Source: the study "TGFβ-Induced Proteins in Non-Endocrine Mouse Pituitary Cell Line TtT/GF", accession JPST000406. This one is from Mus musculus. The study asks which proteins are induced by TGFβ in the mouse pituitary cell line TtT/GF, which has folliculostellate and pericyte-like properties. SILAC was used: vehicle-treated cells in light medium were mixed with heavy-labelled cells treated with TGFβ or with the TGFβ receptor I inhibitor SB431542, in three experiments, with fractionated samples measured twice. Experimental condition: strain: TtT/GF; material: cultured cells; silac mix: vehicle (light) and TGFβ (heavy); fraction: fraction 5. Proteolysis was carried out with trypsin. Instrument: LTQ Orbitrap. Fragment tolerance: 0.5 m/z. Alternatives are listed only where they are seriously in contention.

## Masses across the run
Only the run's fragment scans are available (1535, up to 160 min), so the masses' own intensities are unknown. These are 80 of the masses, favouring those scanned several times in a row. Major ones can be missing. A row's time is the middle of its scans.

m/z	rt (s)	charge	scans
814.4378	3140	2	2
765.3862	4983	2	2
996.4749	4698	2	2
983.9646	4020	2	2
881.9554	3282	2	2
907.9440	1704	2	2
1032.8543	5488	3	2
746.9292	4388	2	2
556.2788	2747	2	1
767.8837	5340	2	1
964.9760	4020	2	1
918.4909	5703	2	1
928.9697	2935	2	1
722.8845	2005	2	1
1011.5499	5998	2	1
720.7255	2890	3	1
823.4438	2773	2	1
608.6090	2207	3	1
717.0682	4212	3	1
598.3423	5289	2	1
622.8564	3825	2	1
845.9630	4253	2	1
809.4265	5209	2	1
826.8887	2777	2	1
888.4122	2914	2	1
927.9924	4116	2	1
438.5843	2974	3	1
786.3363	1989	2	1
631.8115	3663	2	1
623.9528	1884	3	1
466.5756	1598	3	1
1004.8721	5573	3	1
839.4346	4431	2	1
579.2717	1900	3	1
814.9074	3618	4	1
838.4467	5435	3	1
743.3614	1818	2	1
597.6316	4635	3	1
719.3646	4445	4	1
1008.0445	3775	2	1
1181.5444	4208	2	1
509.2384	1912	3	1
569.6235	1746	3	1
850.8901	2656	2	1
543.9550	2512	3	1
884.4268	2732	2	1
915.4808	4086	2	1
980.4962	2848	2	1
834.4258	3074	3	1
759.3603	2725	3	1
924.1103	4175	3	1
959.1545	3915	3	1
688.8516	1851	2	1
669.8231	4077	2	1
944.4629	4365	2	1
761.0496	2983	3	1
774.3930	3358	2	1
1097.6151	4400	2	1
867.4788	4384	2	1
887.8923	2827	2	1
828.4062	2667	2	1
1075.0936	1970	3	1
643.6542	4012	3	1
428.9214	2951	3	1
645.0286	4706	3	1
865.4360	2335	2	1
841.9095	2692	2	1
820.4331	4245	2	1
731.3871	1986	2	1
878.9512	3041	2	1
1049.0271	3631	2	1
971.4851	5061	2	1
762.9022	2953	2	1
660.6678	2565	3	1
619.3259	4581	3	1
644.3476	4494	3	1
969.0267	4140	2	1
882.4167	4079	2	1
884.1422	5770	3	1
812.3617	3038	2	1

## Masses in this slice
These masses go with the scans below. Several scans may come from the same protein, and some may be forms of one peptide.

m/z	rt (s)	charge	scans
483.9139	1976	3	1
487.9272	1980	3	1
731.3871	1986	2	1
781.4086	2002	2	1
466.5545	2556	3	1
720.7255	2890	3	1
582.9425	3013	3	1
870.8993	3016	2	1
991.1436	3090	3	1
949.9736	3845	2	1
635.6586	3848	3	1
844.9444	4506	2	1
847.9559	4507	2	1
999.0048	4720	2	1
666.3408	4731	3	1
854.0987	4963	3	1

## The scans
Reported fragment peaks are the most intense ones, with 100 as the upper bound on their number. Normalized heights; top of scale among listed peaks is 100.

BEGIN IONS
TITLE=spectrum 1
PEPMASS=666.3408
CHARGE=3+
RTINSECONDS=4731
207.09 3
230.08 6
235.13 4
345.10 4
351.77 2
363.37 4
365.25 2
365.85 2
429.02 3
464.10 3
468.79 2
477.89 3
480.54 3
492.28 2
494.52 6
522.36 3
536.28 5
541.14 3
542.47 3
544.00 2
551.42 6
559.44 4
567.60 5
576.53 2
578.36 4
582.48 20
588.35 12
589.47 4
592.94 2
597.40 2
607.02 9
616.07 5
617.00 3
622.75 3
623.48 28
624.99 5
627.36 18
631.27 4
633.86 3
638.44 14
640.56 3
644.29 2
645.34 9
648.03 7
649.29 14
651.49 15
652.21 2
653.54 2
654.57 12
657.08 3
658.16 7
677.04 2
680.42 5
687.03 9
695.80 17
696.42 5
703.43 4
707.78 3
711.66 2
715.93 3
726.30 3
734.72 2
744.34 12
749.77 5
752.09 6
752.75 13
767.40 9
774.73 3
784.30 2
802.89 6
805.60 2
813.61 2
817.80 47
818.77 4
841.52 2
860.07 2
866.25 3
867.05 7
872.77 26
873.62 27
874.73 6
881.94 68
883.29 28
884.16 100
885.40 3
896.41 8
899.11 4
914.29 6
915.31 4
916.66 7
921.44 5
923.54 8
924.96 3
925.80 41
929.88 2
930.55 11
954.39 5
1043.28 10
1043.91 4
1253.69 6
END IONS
Ranked matches:
  FSQMLHPIFEEASDVIK(+6): firm
Identified fragments: 365.25 [y3], 638.44 [y6], 767.40 [y7], 896.41 [y8], 1043.28 [y9], 522.36 [y9(2+)], 1253.69 [y11], 627.36 [y11(2+)], 695.80 [y12(2+)], 752.75 [y13(2+)], 817.80 [y14(2+)], 881.94 [y15(2+)], 588.35 [y15(3+)], 925.80 [y16(2+)], 235.13 [b2], 744.34 [b6], 954.39 [b8], 551.42 [b9(2+)], 680.42 [b11(2+)], 715.93 [b12(2+)], 687.03 [y12-H2O(2+)], 582.48 [y15-H2O(3+)], 345.10 [b3-H2O], 726.30 [b6-H2O], 207.09 [a2], 607.02 [b10-H2O(2+) or b5]

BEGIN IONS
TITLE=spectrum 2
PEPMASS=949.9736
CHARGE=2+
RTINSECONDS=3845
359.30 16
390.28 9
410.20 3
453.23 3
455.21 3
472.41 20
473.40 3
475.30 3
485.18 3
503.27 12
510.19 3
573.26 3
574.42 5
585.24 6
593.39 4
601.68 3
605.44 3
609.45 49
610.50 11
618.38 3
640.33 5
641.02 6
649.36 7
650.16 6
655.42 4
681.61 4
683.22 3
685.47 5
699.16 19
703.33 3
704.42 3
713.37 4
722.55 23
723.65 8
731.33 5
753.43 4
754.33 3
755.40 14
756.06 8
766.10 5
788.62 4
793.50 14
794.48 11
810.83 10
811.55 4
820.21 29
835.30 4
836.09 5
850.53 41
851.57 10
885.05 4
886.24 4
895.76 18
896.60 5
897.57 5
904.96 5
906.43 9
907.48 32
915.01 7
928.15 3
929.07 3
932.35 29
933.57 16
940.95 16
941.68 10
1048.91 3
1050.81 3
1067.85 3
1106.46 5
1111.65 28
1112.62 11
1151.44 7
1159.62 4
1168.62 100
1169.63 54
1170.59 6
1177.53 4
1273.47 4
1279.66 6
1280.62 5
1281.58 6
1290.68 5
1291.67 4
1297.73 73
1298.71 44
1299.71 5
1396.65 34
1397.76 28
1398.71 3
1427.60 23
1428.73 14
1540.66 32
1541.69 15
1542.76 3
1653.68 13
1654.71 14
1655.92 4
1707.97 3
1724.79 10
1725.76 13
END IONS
Ranked matches:
  MEEIVEGC(cam)TGALHILAR: firm
Identified fragments: 359.30 [y3], 472.41 [y4], 609.45 [y5], 722.55 [y6], 793.50 [y7], 850.53 [y8], 1111.65 [y10], 1168.62 [y11], 1297.73 [y12], 649.36 [y12(2+)], 1396.65 [y13], 699.16 [y13(2+)], 755.40 [y14(2+)], 820.21 [y15(2+)], 390.28 [b3], 503.27 [b4], 731.33 [b6], 1106.46 [b10], 1177.53 [b11], 1290.68 [b12], 1427.60 [b13], 1540.66 [b14], 1653.68 [b15], 1724.79 [b16], 1279.66 [y12-H2O], 485.18 [b4-H2O], 713.37 [b6-H2O], 1159.62 [b11-H2O], 475.30 [a4], 703.33 [a6], 940.95 [precursor-H2O(2+)], 473.40 [y4 isotope], 610.50 [y5 isotope], 723.65 [y6 isotope], 851.57 [y8 isotope], 1112.62 [y10 isotope], 1169.63 [y11 isotope], 1291.67 [b12 isotope], 1298.71 [y12 isotope], 1397.76 [y13 isotope], 1428.73 [b13 isotope], 1541.69 [b14 isotope], 1654.71 [b15 isotope], 1725.76 [b16 isotope]

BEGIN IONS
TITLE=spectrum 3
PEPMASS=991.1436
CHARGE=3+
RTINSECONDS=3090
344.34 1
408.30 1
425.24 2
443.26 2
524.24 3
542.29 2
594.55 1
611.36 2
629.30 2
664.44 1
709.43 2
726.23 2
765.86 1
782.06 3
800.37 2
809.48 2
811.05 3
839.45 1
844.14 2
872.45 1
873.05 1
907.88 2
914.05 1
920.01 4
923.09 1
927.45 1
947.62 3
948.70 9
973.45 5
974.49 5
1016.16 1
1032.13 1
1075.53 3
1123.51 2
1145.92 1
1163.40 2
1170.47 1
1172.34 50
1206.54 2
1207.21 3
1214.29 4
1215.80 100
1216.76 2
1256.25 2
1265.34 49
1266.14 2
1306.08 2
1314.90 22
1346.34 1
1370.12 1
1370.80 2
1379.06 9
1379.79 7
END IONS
Ranked matches:
  TLEVVSPSQSVTGSAGHTPYYQSPTDEK(+6): good
Identified fragments: 973.45 [y8], 1172.34 [y22(2+)], 782.06 [y22(3+)], 1215.80 [y23(2+)], 1265.34 [y24(2+)], 1314.90 [y25(2+)], 1379.06 [y26(2+)], 920.01 [y26(3+)], 542.29 [b5], 629.30 [b6], 726.23 [b7], 1206.54 [y23-H2O(2+)], 524.24 [b5-H2O]

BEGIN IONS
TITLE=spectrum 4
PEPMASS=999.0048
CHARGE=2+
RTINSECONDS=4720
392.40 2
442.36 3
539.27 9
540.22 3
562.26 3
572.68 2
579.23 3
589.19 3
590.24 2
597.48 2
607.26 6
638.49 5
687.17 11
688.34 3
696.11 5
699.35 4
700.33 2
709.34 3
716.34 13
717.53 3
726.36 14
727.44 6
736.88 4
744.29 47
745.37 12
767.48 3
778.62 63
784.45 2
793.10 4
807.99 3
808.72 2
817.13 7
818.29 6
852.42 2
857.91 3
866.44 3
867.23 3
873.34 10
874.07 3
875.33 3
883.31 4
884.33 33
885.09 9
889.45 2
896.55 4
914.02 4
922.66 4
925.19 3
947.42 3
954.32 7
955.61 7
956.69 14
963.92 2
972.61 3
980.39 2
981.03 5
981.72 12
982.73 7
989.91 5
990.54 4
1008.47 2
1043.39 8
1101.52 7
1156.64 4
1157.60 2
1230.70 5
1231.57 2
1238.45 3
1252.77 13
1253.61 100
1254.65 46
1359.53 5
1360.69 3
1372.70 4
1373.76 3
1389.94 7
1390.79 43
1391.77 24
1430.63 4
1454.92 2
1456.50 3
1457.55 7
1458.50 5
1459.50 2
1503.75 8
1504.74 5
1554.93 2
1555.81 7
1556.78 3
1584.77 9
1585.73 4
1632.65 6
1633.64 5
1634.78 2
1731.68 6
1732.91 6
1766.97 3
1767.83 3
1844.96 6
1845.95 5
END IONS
The same neutral mass as scan 1, at another charge and at about the same time. Shared peaks include scan 1's b6, y7, y8, y9 and y11.
Ranked matches:
  FSQMLHPIFEEASDVIK(+6): firm
Identified fragments: 767.48 [y7], 896.55 [y8], 1043.39 [y9], 1156.64 [y10], 1253.61 [y11], 1390.79 [y12], 1503.75 [y13], 607.26 [b5], 744.29 [b6], 1101.52 [b9], 1359.53 [b11], 1430.63 [b12], 1632.65 [b14], 1731.68 [b15], 1844.96 [b16], 1372.70 [y12-H2O], 589.19 [b5-H2O], 726.36 [b6-H2O], 579.23 [a5], 716.34 [a6], 727.44 [b6-H2O isotope], 745.37 [b6 isotope], 1157.60 [y10 isotope], 1254.65 [y11 isotope], 1360.69 [b11 isotope], 1373.76 [y12-H2O isotope], 1391.77 [y12 isotope], 1504.74 [y13 isotope], 1633.64 [b14 isotope], 1845.95 [b16 isotope]

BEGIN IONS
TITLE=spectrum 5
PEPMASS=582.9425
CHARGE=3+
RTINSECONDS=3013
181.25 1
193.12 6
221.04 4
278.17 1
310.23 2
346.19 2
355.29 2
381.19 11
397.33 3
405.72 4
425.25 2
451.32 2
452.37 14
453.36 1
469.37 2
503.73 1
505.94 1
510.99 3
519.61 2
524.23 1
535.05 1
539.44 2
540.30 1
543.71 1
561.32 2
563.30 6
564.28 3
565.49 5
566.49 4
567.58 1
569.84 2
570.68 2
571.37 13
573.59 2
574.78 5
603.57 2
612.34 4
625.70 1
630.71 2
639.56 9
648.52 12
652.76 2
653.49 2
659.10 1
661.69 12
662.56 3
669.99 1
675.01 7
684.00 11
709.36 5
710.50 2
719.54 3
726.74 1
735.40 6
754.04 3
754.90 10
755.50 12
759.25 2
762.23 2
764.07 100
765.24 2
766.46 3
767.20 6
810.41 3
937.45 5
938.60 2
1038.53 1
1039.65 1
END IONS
Ranked matches:
  GYGFVHFETQEAAER(+6): firm
Identified fragments: 310.23 [y2], 381.19 [y3], 452.37 [y4], 709.36 [y6], 810.41 [y7], 405.72 [y7(2+)], 612.34 [y10(2+)], 661.69 [y11(2+)], 735.40 [y12(2+)], 764.07 [y13(2+)], 221.04 [b2], 937.45 [b8], 648.52 [b11(2+)], 684.00 [b12(2+)], 719.54 [b13(2+)], 563.30 [y5-H2O], 754.90 [y13-H2O(2+)], 639.56 [b11-H2O(2+)], 193.12 [a2], 453.36 [y4 isotope], 710.50 [y6 isotope], 938.60 [b8 isotope]

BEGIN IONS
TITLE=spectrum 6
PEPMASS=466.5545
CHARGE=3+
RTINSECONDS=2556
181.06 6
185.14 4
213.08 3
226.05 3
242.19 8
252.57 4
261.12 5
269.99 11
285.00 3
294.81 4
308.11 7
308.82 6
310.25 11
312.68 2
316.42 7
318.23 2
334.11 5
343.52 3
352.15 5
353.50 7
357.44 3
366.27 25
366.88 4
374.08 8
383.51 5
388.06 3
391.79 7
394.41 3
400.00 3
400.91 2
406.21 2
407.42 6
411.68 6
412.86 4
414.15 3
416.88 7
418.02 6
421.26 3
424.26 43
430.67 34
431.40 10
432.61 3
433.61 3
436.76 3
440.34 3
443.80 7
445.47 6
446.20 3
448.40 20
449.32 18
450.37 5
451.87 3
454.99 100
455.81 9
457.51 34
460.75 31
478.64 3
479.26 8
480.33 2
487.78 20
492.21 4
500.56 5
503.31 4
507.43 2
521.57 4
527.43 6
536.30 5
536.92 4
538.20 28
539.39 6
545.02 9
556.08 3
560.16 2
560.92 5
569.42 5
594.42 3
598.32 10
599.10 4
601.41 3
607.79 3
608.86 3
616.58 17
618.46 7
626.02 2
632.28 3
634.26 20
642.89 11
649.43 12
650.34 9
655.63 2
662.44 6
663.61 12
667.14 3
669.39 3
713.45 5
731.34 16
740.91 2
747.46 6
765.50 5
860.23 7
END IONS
Ranked matches:
  LFHFADENNER(+6): firm
Identified fragments: 181.06 [y1], 310.25 [y2], 424.26 [y3], 538.20 [y4], 269.99 [y4(2+)], 642.89 [y10(2+)], 261.12 [b2], 616.58 [b5], 731.34 [b6], 366.27 [b6(2+)], 430.67 [b7(2+)], 487.78 [b8(2+)], 545.02 [b9(2+)], 598.32 [b5-H2O], 460.75 [precursor-H2O(3+)], 539.39 [y4 isotope]

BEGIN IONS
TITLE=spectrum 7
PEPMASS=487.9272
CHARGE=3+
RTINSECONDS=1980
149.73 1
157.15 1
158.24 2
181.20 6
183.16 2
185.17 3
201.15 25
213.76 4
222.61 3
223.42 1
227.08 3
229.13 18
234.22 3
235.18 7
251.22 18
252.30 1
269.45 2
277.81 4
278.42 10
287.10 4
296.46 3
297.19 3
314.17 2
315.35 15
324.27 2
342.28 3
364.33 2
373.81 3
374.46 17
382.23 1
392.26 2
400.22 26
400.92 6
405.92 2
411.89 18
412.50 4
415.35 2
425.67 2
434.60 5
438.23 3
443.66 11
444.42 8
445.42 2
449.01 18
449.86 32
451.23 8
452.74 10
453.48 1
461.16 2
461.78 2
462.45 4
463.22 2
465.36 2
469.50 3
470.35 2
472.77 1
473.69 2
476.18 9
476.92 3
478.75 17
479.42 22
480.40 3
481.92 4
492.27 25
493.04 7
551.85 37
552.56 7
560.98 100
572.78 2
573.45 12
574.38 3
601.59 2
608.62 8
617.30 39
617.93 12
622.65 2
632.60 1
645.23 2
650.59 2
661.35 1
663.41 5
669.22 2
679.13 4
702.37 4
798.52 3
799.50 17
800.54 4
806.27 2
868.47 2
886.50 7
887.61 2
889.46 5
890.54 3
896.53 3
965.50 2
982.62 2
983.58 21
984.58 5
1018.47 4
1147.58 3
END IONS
Ranked matches:
  DLLHPSPEEEK(+6)R(+6): firm
Identified fragments: 181.20 [y1], 315.35 [y2], 444.42 [y3], 573.45 [y4], 702.37 [y5], 799.50 [y6], 400.22 [y6(2+)], 886.50 [y7], 983.58 [y8], 492.27 [y8(2+)], 560.98 [y9(2+)], 374.46 [y9(3+)], 617.30 [y10(2+)], 449.86 [y11(3+)], 229.13 [b2], 342.28 [b3], 479.42 [b4], 663.41 [b6], 889.46 [b8], 1018.47 [b9], 1147.58 [b10], 551.85 [y9-H2O(2+)], 201.15 [a2], 443.66 [y7(2+) or y11-H2O(3+)], 480.40 [b4 isotope], 800.54 [y6 isotope], 887.61 [y7 isotope], 890.54 [b8 isotope], 984.58 [y8 isotope]

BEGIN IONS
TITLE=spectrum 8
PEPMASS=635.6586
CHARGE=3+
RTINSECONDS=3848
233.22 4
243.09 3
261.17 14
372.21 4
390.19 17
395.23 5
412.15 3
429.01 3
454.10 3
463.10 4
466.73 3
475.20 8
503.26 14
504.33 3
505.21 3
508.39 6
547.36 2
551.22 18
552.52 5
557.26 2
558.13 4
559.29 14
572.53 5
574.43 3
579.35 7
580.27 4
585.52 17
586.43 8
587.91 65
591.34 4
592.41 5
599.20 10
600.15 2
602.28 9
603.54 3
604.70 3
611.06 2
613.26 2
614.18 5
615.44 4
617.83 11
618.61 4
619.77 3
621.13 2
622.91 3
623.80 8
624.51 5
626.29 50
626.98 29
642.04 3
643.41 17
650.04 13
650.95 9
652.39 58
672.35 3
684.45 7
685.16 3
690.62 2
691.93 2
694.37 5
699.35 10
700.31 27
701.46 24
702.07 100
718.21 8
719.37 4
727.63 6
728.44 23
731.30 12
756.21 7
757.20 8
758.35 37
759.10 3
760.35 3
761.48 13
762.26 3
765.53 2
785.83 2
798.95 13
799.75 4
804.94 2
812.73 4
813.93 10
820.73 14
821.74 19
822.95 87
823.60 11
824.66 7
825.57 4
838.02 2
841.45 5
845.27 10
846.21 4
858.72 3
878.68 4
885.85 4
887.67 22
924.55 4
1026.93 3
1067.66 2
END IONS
Compared with scan 2, this peptide measures about 6.02 Da heavier. The peaks in common include scan 2's b3, b4 and b6. Shifted by that mass, divided by the ion's charge: scan 2's y5 to 615.44, y6 to 728.44, y12(2+) to 652.39, y13(2+) to 702.07, y14(2+) to 758.35.
Ranked matches:
  MEEIVEGC(cam)TGALHILAR(+6): firm
Identified fragments: 615.44 [y5], 728.44 [y6], 559.29 [y10(2+)], 587.91 [y11(2+)], 652.39 [y12(2+)], 702.07 [y13(2+)], 758.35 [y14(2+)], 822.95 [y15(2+)], 887.67 [y16(2+)], 261.17 [b2], 390.19 [b3], 503.26 [b4], 602.28 [b5], 731.30 [b6], 643.41 [y12-H2O(2+)], 813.93 [y15-H2O(2+)], 243.09 [b2-H2O], 504.33 [b4 isotope]

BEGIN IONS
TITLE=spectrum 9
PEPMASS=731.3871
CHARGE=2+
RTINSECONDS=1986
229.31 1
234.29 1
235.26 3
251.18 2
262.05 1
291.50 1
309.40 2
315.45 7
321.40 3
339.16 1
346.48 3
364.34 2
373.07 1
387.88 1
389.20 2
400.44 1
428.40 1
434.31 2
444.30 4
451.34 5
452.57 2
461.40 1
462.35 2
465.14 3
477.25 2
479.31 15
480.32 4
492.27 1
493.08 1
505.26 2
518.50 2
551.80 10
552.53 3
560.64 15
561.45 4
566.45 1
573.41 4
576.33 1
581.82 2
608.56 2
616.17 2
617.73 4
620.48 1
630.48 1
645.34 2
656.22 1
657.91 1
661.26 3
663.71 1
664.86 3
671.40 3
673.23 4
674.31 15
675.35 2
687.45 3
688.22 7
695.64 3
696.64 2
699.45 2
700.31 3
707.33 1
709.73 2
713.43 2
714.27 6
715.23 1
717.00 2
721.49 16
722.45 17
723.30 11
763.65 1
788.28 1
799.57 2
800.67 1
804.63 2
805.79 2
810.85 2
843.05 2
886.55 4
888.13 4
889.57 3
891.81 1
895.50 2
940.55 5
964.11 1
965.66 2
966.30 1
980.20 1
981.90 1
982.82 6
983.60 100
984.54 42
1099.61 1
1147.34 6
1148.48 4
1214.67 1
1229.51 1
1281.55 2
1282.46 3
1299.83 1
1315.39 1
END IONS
The same neutral mass as scan 7, at another charge and at about the same time. Recurring here: scan 7's b4, b8, y2, y3, y4, y7, y8 and y9(2+).
Ranked matches:
  DLLHPSPEEEK(+6)R(+6): firm
Identified fragments: 315.45 [y2], 444.30 [y3], 573.41 [y4], 886.55 [y7], 983.60 [y8], 560.64 [y9(2+)], 674.31 [y11(2+)], 479.31 [b4], 889.57 [b8], 551.80 [y9-H2O(2+)], 451.34 [a4], 722.45 [precursor-H2O(2+)], 480.32 [b4 isotope], 984.54 [y8 isotope]

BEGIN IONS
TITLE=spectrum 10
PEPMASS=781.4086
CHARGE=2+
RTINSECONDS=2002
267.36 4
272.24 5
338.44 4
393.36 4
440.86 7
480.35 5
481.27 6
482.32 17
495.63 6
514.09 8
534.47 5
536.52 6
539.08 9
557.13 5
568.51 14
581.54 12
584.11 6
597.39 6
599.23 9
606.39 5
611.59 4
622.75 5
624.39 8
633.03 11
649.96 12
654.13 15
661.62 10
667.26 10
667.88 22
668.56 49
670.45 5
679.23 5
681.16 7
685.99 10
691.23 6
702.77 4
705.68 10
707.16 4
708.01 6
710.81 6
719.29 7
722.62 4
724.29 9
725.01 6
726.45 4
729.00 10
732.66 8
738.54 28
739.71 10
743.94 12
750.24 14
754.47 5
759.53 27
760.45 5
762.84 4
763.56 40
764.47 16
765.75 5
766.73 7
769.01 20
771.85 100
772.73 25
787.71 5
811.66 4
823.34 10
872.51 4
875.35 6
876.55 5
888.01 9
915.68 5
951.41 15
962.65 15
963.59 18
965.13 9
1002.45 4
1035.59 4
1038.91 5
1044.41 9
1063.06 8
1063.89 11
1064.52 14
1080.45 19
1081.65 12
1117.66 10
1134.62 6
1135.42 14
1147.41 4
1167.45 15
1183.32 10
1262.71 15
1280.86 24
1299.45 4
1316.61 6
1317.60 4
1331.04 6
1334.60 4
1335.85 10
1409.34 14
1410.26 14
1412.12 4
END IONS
Ranked matches:
  LLAEATSHQESIEK(+6): firm
Identified fragments: 482.32 [y4], 963.59 [y8], 1064.52 [y9], 1135.42 [y10], 568.51 [y10(2+)], 633.03 [y11(2+)], 668.56 [y12(2+)], 599.23 [b6], 823.34 [b8], 951.41 [b9], 1080.45 [b10], 1167.45 [b11], 480.35 [b5-H2O], 1262.71 [b12-H2O], 1081.65 [b10 isotope]

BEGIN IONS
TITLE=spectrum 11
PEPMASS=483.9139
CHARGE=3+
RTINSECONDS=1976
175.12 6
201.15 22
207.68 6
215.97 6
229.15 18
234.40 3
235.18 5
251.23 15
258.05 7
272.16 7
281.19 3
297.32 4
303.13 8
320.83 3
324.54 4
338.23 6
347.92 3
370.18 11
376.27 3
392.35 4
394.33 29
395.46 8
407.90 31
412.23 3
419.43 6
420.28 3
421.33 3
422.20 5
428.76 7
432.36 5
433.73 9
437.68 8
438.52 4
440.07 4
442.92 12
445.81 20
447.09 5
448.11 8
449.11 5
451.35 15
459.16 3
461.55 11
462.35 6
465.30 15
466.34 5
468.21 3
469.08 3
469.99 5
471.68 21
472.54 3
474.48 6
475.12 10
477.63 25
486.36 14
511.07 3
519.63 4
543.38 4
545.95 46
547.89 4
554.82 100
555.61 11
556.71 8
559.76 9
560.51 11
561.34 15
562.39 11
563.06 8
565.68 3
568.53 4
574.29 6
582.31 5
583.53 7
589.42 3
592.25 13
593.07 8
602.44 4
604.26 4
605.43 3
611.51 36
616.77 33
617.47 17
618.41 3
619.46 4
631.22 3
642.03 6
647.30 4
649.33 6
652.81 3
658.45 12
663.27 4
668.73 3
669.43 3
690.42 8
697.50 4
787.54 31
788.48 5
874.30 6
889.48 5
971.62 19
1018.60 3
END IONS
Compared with scan 9, the neutral mass is about 12.04 Da lighter. The peaks in common include that scan's b8. Moved by the same mass, divided by the ion's charge: that scan's y2 to 303.13, y3 to 432.36, y4 to 561.34, y8 to 971.62, y9(2+) to 554.82.
Ranked matches:
  DLLHPSPEEEKR: firm
Identified fragments: 175.12 [y1], 303.13 [y2], 432.36 [y3], 561.34 [y4], 690.42 [y5], 787.54 [y6], 394.33 [y6(2+)], 971.62 [y8], 486.36 [y8(2+)], 554.82 [y9(2+)], 611.51 [y10(2+)], 407.90 [y10(3+)], 229.15 [b2], 663.27 [b6], 889.48 [b8], 1018.60 [b9], 545.95 [y9-H2O(2+)], 201.15 [a2], 451.35 [a4], 788.48 [y6 isotope]

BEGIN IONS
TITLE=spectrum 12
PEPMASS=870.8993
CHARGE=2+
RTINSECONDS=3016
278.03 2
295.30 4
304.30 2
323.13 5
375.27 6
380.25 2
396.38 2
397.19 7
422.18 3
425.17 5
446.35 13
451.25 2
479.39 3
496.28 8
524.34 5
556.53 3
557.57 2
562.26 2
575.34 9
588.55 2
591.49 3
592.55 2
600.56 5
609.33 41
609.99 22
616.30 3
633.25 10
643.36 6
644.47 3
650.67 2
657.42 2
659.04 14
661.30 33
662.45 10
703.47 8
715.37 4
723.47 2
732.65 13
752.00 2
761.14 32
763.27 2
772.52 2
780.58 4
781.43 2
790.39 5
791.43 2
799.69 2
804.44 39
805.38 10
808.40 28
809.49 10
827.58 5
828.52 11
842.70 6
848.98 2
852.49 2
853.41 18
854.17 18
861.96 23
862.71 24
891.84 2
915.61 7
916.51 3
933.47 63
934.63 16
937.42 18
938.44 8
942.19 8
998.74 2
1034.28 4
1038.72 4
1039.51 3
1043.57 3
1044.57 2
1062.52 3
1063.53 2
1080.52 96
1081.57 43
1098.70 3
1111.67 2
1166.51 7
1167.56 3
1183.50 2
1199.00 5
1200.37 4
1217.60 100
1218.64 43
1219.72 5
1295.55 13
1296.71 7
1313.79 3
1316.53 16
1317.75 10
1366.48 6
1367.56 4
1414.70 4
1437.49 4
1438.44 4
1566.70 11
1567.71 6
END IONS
Against scan 5, this peptide measures about 6.02 Da lighter. The peaks in common include scan 5's b8. Shifted by that mass: that scan's y2 to 304.30, y3 to 375.27, y4 to 446.35, y6 to 703.47, y7 to 804.44.
Ranked matches:
  GYGFVHFETQEAAER: firm
Identified fragments: 304.30 [y2], 375.27 [y3], 446.35 [y4], 575.34 [y5], 703.47 [y6], 804.44 [y7], 933.47 [y8], 1080.52 [y9], 1217.60 [y10], 609.33 [y10(2+)], 1316.53 [y11], 659.04 [y11(2+)], 732.65 [y12(2+)], 761.14 [y13(2+)], 425.17 [b4], 524.34 [b5], 661.30 [b6], 808.40 [b7], 937.42 [b8], 1166.51 [b10], 1295.55 [b11], 1366.48 [b12], 1566.70 [b14], 1062.52 [y9-H2O], 643.36 [b6-H2O], 790.39 [b7-H2O], 397.19 [a4], 496.28 [a5], 633.25 [a6], 861.96 [precursor-H2O(2+)], 862.71 [precursor-NH3(2+)], 644.47 [b6-H2O isotope], 662.45 [b6 isotope], 791.43 [b7-H2O isotope], 805.38 [y7 isotope], 809.49 [b7 isotope], 934.63 [y8 isotope], 938.44 [b8 isotope], 1081.57 [y9 isotope], 1167.56 [b10 isotope], 1218.64 [y10 isotope], 1296.71 [b11 isotope], 1367.56 [b12 isotope], 1567.71 [b14 isotope]

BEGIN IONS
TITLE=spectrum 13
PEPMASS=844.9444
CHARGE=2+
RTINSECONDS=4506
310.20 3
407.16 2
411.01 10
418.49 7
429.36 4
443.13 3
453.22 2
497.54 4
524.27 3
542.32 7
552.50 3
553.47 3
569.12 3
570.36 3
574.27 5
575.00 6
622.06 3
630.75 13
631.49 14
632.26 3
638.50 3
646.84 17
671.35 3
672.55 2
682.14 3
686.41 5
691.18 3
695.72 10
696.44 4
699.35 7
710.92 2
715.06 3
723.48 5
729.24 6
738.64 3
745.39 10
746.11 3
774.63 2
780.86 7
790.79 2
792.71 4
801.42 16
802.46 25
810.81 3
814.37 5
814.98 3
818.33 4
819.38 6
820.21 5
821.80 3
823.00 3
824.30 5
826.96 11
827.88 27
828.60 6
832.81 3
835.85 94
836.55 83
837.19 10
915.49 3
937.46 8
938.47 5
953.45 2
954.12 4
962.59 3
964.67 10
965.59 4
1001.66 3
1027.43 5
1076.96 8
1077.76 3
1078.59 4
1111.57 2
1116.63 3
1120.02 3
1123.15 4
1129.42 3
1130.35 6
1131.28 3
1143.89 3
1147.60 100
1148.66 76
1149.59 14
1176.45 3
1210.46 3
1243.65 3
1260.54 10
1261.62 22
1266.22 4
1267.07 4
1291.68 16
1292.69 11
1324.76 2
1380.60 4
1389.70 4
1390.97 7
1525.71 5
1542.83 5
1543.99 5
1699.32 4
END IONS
Ranked matches:
  EAVELPLTHFELYK: firm
Identified fragments: 310.20 [y2], 699.35 [y5], 937.46 [y7], 1147.60 [y9], 1260.54 [y10], 630.75 [y10(2+)], 1389.70 [y11], 695.72 [y11(2+)], 745.39 [y12(2+)], 429.36 [b4], 542.32 [b5], 818.33 [y6-H2O], 819.38 [y6-NH3], 1243.65 [y10-NH3], 411.01 [b4-H2O], 524.27 [b5-H2O], 835.85 [precursor-H2O(2+)], 938.47 [y7 isotope], 1148.66 [y9 isotope]

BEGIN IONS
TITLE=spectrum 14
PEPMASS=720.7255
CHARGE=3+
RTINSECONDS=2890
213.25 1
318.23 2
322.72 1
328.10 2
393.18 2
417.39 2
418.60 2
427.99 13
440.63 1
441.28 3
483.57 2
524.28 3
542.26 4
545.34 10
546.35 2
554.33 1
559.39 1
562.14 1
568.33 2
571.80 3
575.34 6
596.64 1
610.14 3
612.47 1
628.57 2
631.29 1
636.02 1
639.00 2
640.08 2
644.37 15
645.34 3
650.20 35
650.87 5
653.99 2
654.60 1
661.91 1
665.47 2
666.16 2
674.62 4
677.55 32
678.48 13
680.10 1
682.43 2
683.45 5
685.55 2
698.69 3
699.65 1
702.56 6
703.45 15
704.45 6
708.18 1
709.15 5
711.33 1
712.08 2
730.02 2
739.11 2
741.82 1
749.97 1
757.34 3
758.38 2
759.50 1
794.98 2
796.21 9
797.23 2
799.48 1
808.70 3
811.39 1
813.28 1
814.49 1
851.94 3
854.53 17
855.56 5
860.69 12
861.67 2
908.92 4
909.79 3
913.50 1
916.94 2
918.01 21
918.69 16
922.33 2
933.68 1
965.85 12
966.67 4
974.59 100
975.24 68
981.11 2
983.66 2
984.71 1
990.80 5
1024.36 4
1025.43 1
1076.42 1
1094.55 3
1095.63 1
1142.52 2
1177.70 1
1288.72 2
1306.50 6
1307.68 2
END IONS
Ranked matches:
  LVLDENEETK(+6)EPLVQVHR(+6): firm
Identified fragments: 417.39 [y3], 545.34 [y4], 644.37 [y5], 757.34 [y6], 854.53 [y7], 427.99 [y7(2+)], 983.66 [y8], 610.14 [y10(2+)], 674.62 [y11(2+)], 796.21 [y13(2+)], 860.69 [y14(2+)], 918.01 [y15(2+)], 974.59 [y16(2+)], 650.20 [y16(3+)], 1024.36 [y17(2+)], 441.28 [b4], 1306.50 [b11], 702.56 [b12(2+)], 808.70 [b14(2+)], 922.33 [b16(2+)], 990.80 [b17(2+)], 965.85 [y16-H2O(2+) or y16-NH3(2+)], 546.35 [y4 isotope], 645.34 [y5 isotope], 758.38 [y6 isotope], 855.56 [y7 isotope], 984.71 [y8 isotope], 1307.68 [b11 isotope]

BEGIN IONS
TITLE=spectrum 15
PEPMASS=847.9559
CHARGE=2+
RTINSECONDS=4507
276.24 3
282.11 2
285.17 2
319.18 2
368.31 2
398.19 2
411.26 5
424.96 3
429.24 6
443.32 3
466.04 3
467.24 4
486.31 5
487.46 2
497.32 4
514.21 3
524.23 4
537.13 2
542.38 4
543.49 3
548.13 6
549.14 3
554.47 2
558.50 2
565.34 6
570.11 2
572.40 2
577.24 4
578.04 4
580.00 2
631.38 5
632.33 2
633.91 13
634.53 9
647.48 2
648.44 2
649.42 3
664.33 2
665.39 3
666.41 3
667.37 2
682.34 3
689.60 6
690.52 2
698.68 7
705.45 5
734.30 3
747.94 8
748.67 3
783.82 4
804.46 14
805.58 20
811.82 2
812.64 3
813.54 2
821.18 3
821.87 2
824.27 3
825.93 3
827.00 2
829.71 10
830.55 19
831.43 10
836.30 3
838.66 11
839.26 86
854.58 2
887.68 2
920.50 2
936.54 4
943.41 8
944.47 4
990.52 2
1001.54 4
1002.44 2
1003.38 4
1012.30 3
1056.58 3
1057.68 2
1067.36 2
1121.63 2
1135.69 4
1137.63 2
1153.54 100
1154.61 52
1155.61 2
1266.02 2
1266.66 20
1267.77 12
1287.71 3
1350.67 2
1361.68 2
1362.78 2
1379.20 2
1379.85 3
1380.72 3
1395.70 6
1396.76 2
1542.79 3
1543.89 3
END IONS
Relative to scan 13, this peptide measures about 6.02 Da heavier. Recurring here: that scan's b5. Shifted by that mass: scan 13's y5 to 705.45, y7 to 943.41, y9 to 1153.54, y10 to 1266.66, y11 to 1395.70.
Ranked matches:
  EAVELPLTHFELYK(+6): firm
Identified fragments: 705.45 [y5], 943.41 [y7], 1056.58 [y8], 1153.54 [y9], 577.24 [y9(2+)], 1266.66 [y10], 1395.70 [y11], 747.94 [y12(2+)], 542.38 [b5], 990.52 [b9], 1542.79 [b13], 282.11 [b3-H2O], 524.23 [b5-H2O], 734.30 [b7-H2O], 1361.68 [b12-H2O], 514.21 [a5], 633.91 [y10(2+) or b11(2+)], 839.26 [precursor-H2O(2+)], 944.47 [y7 isotope], 1057.68 [y8 isotope], 1154.61 [y9 isotope], 1267.77 [y10 isotope], 1362.78 [b12-H2O isotope], 1396.76 [y11 isotope], 1543.89 [b13 isotope]

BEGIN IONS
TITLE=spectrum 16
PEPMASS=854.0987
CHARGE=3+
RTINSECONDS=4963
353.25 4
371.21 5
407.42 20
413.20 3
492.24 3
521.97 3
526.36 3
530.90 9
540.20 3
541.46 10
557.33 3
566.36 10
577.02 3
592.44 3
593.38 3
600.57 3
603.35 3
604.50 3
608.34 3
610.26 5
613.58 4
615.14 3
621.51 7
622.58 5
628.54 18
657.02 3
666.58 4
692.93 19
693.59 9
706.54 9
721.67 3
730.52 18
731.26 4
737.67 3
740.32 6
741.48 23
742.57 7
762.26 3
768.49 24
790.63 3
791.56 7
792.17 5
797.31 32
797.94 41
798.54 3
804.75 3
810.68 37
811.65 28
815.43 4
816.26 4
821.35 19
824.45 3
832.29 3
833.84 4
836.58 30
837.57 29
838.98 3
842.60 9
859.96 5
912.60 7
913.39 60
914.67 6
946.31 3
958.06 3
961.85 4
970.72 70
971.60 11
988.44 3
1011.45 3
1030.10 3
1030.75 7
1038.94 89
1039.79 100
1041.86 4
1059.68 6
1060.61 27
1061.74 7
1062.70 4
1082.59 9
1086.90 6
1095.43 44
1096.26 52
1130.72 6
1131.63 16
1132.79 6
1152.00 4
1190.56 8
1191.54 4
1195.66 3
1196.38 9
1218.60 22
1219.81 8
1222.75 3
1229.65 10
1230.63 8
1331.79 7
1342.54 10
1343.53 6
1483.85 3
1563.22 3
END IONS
Ranked matches:
  VASILHDDC(cam)AFLSAFGDLSK(+6)PER(+6): firm
Identified fragments: 407.42 [y3], 541.46 [y4], 628.54 [y5], 741.48 [y6], 913.39 [y8], 1060.61 [y9], 530.90 [y9(2+)], 1131.63 [y10], 566.36 [y10(2+)], 1218.60 [y11], 1331.79 [y12], 666.58 [y12(2+)], 970.72 [y17(2+)], 1038.94 [y18(2+)], 1095.43 [y19(2+)], 768.49 [y20(3+)], 1195.66 [y21(2+)], 821.35 [y22(3+)], 621.51 [b6], 1011.45 [b9], 1082.59 [b10], 1229.65 [b11], 1342.54 [b12], 824.45 [b15(2+)], 1190.56 [b22(2+)], 353.25 [b4-H2O], 706.54 [b13-H2O(2+)], 742.57 [y6 isotope], 1061.74 [y9 isotope], 1132.79 [y10 isotope], 1230.63 [b11 isotope], 1343.53 [b12 isotope]

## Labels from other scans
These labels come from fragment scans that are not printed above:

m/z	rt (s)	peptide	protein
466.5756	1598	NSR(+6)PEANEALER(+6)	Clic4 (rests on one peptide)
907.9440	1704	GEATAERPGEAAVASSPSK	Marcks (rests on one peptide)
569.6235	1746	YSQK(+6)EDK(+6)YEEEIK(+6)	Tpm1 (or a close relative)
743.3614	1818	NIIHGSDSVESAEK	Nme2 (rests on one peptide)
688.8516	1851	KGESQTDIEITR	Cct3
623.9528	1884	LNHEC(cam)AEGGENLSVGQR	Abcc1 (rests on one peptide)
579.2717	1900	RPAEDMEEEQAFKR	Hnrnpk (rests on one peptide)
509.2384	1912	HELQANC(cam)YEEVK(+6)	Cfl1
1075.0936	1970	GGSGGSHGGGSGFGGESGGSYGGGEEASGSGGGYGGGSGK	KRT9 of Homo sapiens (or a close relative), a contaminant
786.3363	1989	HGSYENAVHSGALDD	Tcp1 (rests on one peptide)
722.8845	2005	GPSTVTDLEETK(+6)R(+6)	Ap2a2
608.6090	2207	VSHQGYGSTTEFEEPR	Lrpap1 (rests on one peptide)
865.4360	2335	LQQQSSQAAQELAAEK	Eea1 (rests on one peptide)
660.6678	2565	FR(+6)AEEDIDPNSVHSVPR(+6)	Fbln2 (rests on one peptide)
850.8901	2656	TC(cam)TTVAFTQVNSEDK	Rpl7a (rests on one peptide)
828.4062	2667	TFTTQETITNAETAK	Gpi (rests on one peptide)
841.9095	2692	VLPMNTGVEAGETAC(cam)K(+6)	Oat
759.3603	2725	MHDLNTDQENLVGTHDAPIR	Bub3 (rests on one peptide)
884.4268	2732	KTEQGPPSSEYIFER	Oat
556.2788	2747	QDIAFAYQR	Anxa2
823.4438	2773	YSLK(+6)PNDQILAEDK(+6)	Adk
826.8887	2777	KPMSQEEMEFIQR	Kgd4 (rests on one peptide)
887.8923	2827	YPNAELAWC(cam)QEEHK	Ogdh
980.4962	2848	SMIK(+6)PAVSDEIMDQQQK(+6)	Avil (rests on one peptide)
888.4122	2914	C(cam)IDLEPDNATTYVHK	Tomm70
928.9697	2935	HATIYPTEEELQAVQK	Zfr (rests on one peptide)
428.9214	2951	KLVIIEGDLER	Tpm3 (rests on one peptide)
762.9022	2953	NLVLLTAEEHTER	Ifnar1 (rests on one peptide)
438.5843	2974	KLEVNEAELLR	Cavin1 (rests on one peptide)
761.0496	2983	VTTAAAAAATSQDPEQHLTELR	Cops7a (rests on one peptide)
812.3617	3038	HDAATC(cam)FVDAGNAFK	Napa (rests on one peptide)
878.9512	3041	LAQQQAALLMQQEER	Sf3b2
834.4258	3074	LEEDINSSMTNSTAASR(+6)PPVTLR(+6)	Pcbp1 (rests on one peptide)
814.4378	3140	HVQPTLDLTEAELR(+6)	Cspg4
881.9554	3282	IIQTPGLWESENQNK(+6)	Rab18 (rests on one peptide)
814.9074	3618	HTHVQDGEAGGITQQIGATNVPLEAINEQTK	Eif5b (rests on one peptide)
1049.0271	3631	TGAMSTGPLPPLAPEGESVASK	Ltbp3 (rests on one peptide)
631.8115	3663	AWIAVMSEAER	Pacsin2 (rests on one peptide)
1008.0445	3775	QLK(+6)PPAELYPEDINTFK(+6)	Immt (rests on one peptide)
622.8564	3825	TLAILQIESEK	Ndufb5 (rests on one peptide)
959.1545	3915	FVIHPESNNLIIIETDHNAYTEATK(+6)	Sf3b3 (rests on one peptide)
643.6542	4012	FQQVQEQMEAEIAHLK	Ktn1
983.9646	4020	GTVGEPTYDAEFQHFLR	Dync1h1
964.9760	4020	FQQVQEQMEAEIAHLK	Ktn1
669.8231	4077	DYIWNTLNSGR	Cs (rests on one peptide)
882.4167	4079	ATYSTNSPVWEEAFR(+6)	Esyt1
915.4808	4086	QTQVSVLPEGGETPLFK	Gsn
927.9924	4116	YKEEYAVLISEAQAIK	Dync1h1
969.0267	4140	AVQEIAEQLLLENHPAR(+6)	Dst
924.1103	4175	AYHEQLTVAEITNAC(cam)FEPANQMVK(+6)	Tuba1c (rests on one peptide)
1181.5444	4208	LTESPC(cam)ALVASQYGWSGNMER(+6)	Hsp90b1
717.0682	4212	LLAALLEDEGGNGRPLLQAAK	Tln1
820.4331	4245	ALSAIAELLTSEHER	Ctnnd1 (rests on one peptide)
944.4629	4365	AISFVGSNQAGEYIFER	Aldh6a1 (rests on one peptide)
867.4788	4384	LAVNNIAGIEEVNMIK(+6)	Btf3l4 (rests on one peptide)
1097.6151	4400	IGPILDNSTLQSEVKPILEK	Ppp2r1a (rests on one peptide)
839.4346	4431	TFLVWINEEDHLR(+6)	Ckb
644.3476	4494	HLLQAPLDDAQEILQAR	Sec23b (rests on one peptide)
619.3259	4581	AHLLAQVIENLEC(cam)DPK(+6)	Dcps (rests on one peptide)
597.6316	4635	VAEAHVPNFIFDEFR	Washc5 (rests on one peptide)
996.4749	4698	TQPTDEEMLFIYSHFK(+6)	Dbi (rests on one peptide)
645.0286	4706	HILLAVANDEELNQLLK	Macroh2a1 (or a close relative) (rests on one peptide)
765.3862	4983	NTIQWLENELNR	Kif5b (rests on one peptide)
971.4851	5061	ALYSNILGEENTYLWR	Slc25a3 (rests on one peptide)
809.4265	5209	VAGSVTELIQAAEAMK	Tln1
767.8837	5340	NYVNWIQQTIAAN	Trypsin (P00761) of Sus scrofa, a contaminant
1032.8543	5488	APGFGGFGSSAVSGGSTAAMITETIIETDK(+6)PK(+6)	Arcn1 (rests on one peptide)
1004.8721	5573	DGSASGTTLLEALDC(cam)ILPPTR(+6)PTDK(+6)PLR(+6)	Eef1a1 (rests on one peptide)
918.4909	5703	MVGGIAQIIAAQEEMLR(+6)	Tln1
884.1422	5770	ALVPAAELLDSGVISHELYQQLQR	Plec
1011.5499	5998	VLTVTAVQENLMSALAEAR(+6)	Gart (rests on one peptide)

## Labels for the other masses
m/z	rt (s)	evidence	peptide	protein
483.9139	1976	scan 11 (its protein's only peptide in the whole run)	DLLHPSPEEEKR	Rps27 (rests on one peptide)
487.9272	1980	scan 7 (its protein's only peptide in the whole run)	DLLHPSPEEEK(+6)R(+6)	Rps27 (rests on one peptide)
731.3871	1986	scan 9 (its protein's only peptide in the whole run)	DLLHPSPEEEK(+6)R(+6)	Rps27 (rests on one peptide)
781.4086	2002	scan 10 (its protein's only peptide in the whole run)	LLAEATSHQESIEK(+6)	Syne1 (rests on one peptide)
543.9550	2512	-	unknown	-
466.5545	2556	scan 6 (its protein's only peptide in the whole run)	LFHFADENNER(+6)	Tram2 (rests on one peptide)
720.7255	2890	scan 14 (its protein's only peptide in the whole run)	LVLDENEETK(+6)EPLVQVHR(+6)	Atrx (rests on one peptide)
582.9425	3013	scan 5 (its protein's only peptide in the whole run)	GYGFVHFETQEAAER(+6)	Pabpc1 (rests on one peptide)
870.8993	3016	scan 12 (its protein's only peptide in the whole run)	GYGFVHFETQEAAER	Pabpc1 (rests on one peptide)
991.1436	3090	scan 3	TLEVVSPSQSVTGSAGHTPYYQSPTDEK(+6)	Map1b
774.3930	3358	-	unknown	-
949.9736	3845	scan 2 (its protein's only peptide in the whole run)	MEEIVEGC(cam)TGALHILAR	Jup (or a close relative) (rests on one peptide)
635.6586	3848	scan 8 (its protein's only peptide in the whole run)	MEEIVEGC(cam)TGALHILAR(+6)	Jup (or a close relative) (rests on one peptide)
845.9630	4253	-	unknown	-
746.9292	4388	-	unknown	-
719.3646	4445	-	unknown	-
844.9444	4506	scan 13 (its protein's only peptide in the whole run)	EAVELPLTHFELYK	Psmc4 (rests on one peptide)
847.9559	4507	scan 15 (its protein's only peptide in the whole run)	EAVELPLTHFELYK(+6)	Psmc4 (rests on one peptide)
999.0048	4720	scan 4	FSQMLHPIFEEASDVIK(+6)	Erp44
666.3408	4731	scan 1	FSQMLHPIFEEASDVIK(+6)	Erp44
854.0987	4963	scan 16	VASILHDDC(cam)AFLSAFGDLSK(+6)PER(+6)	Erp44
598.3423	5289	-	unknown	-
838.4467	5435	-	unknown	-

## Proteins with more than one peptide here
- Scans 1, 4 and 16: 2 peptides of Endoplasmic reticulum resident protein 44 (Erp44, Q9D1Q6). These scans cover residues 60-76 and 181-203 of its 406 residues.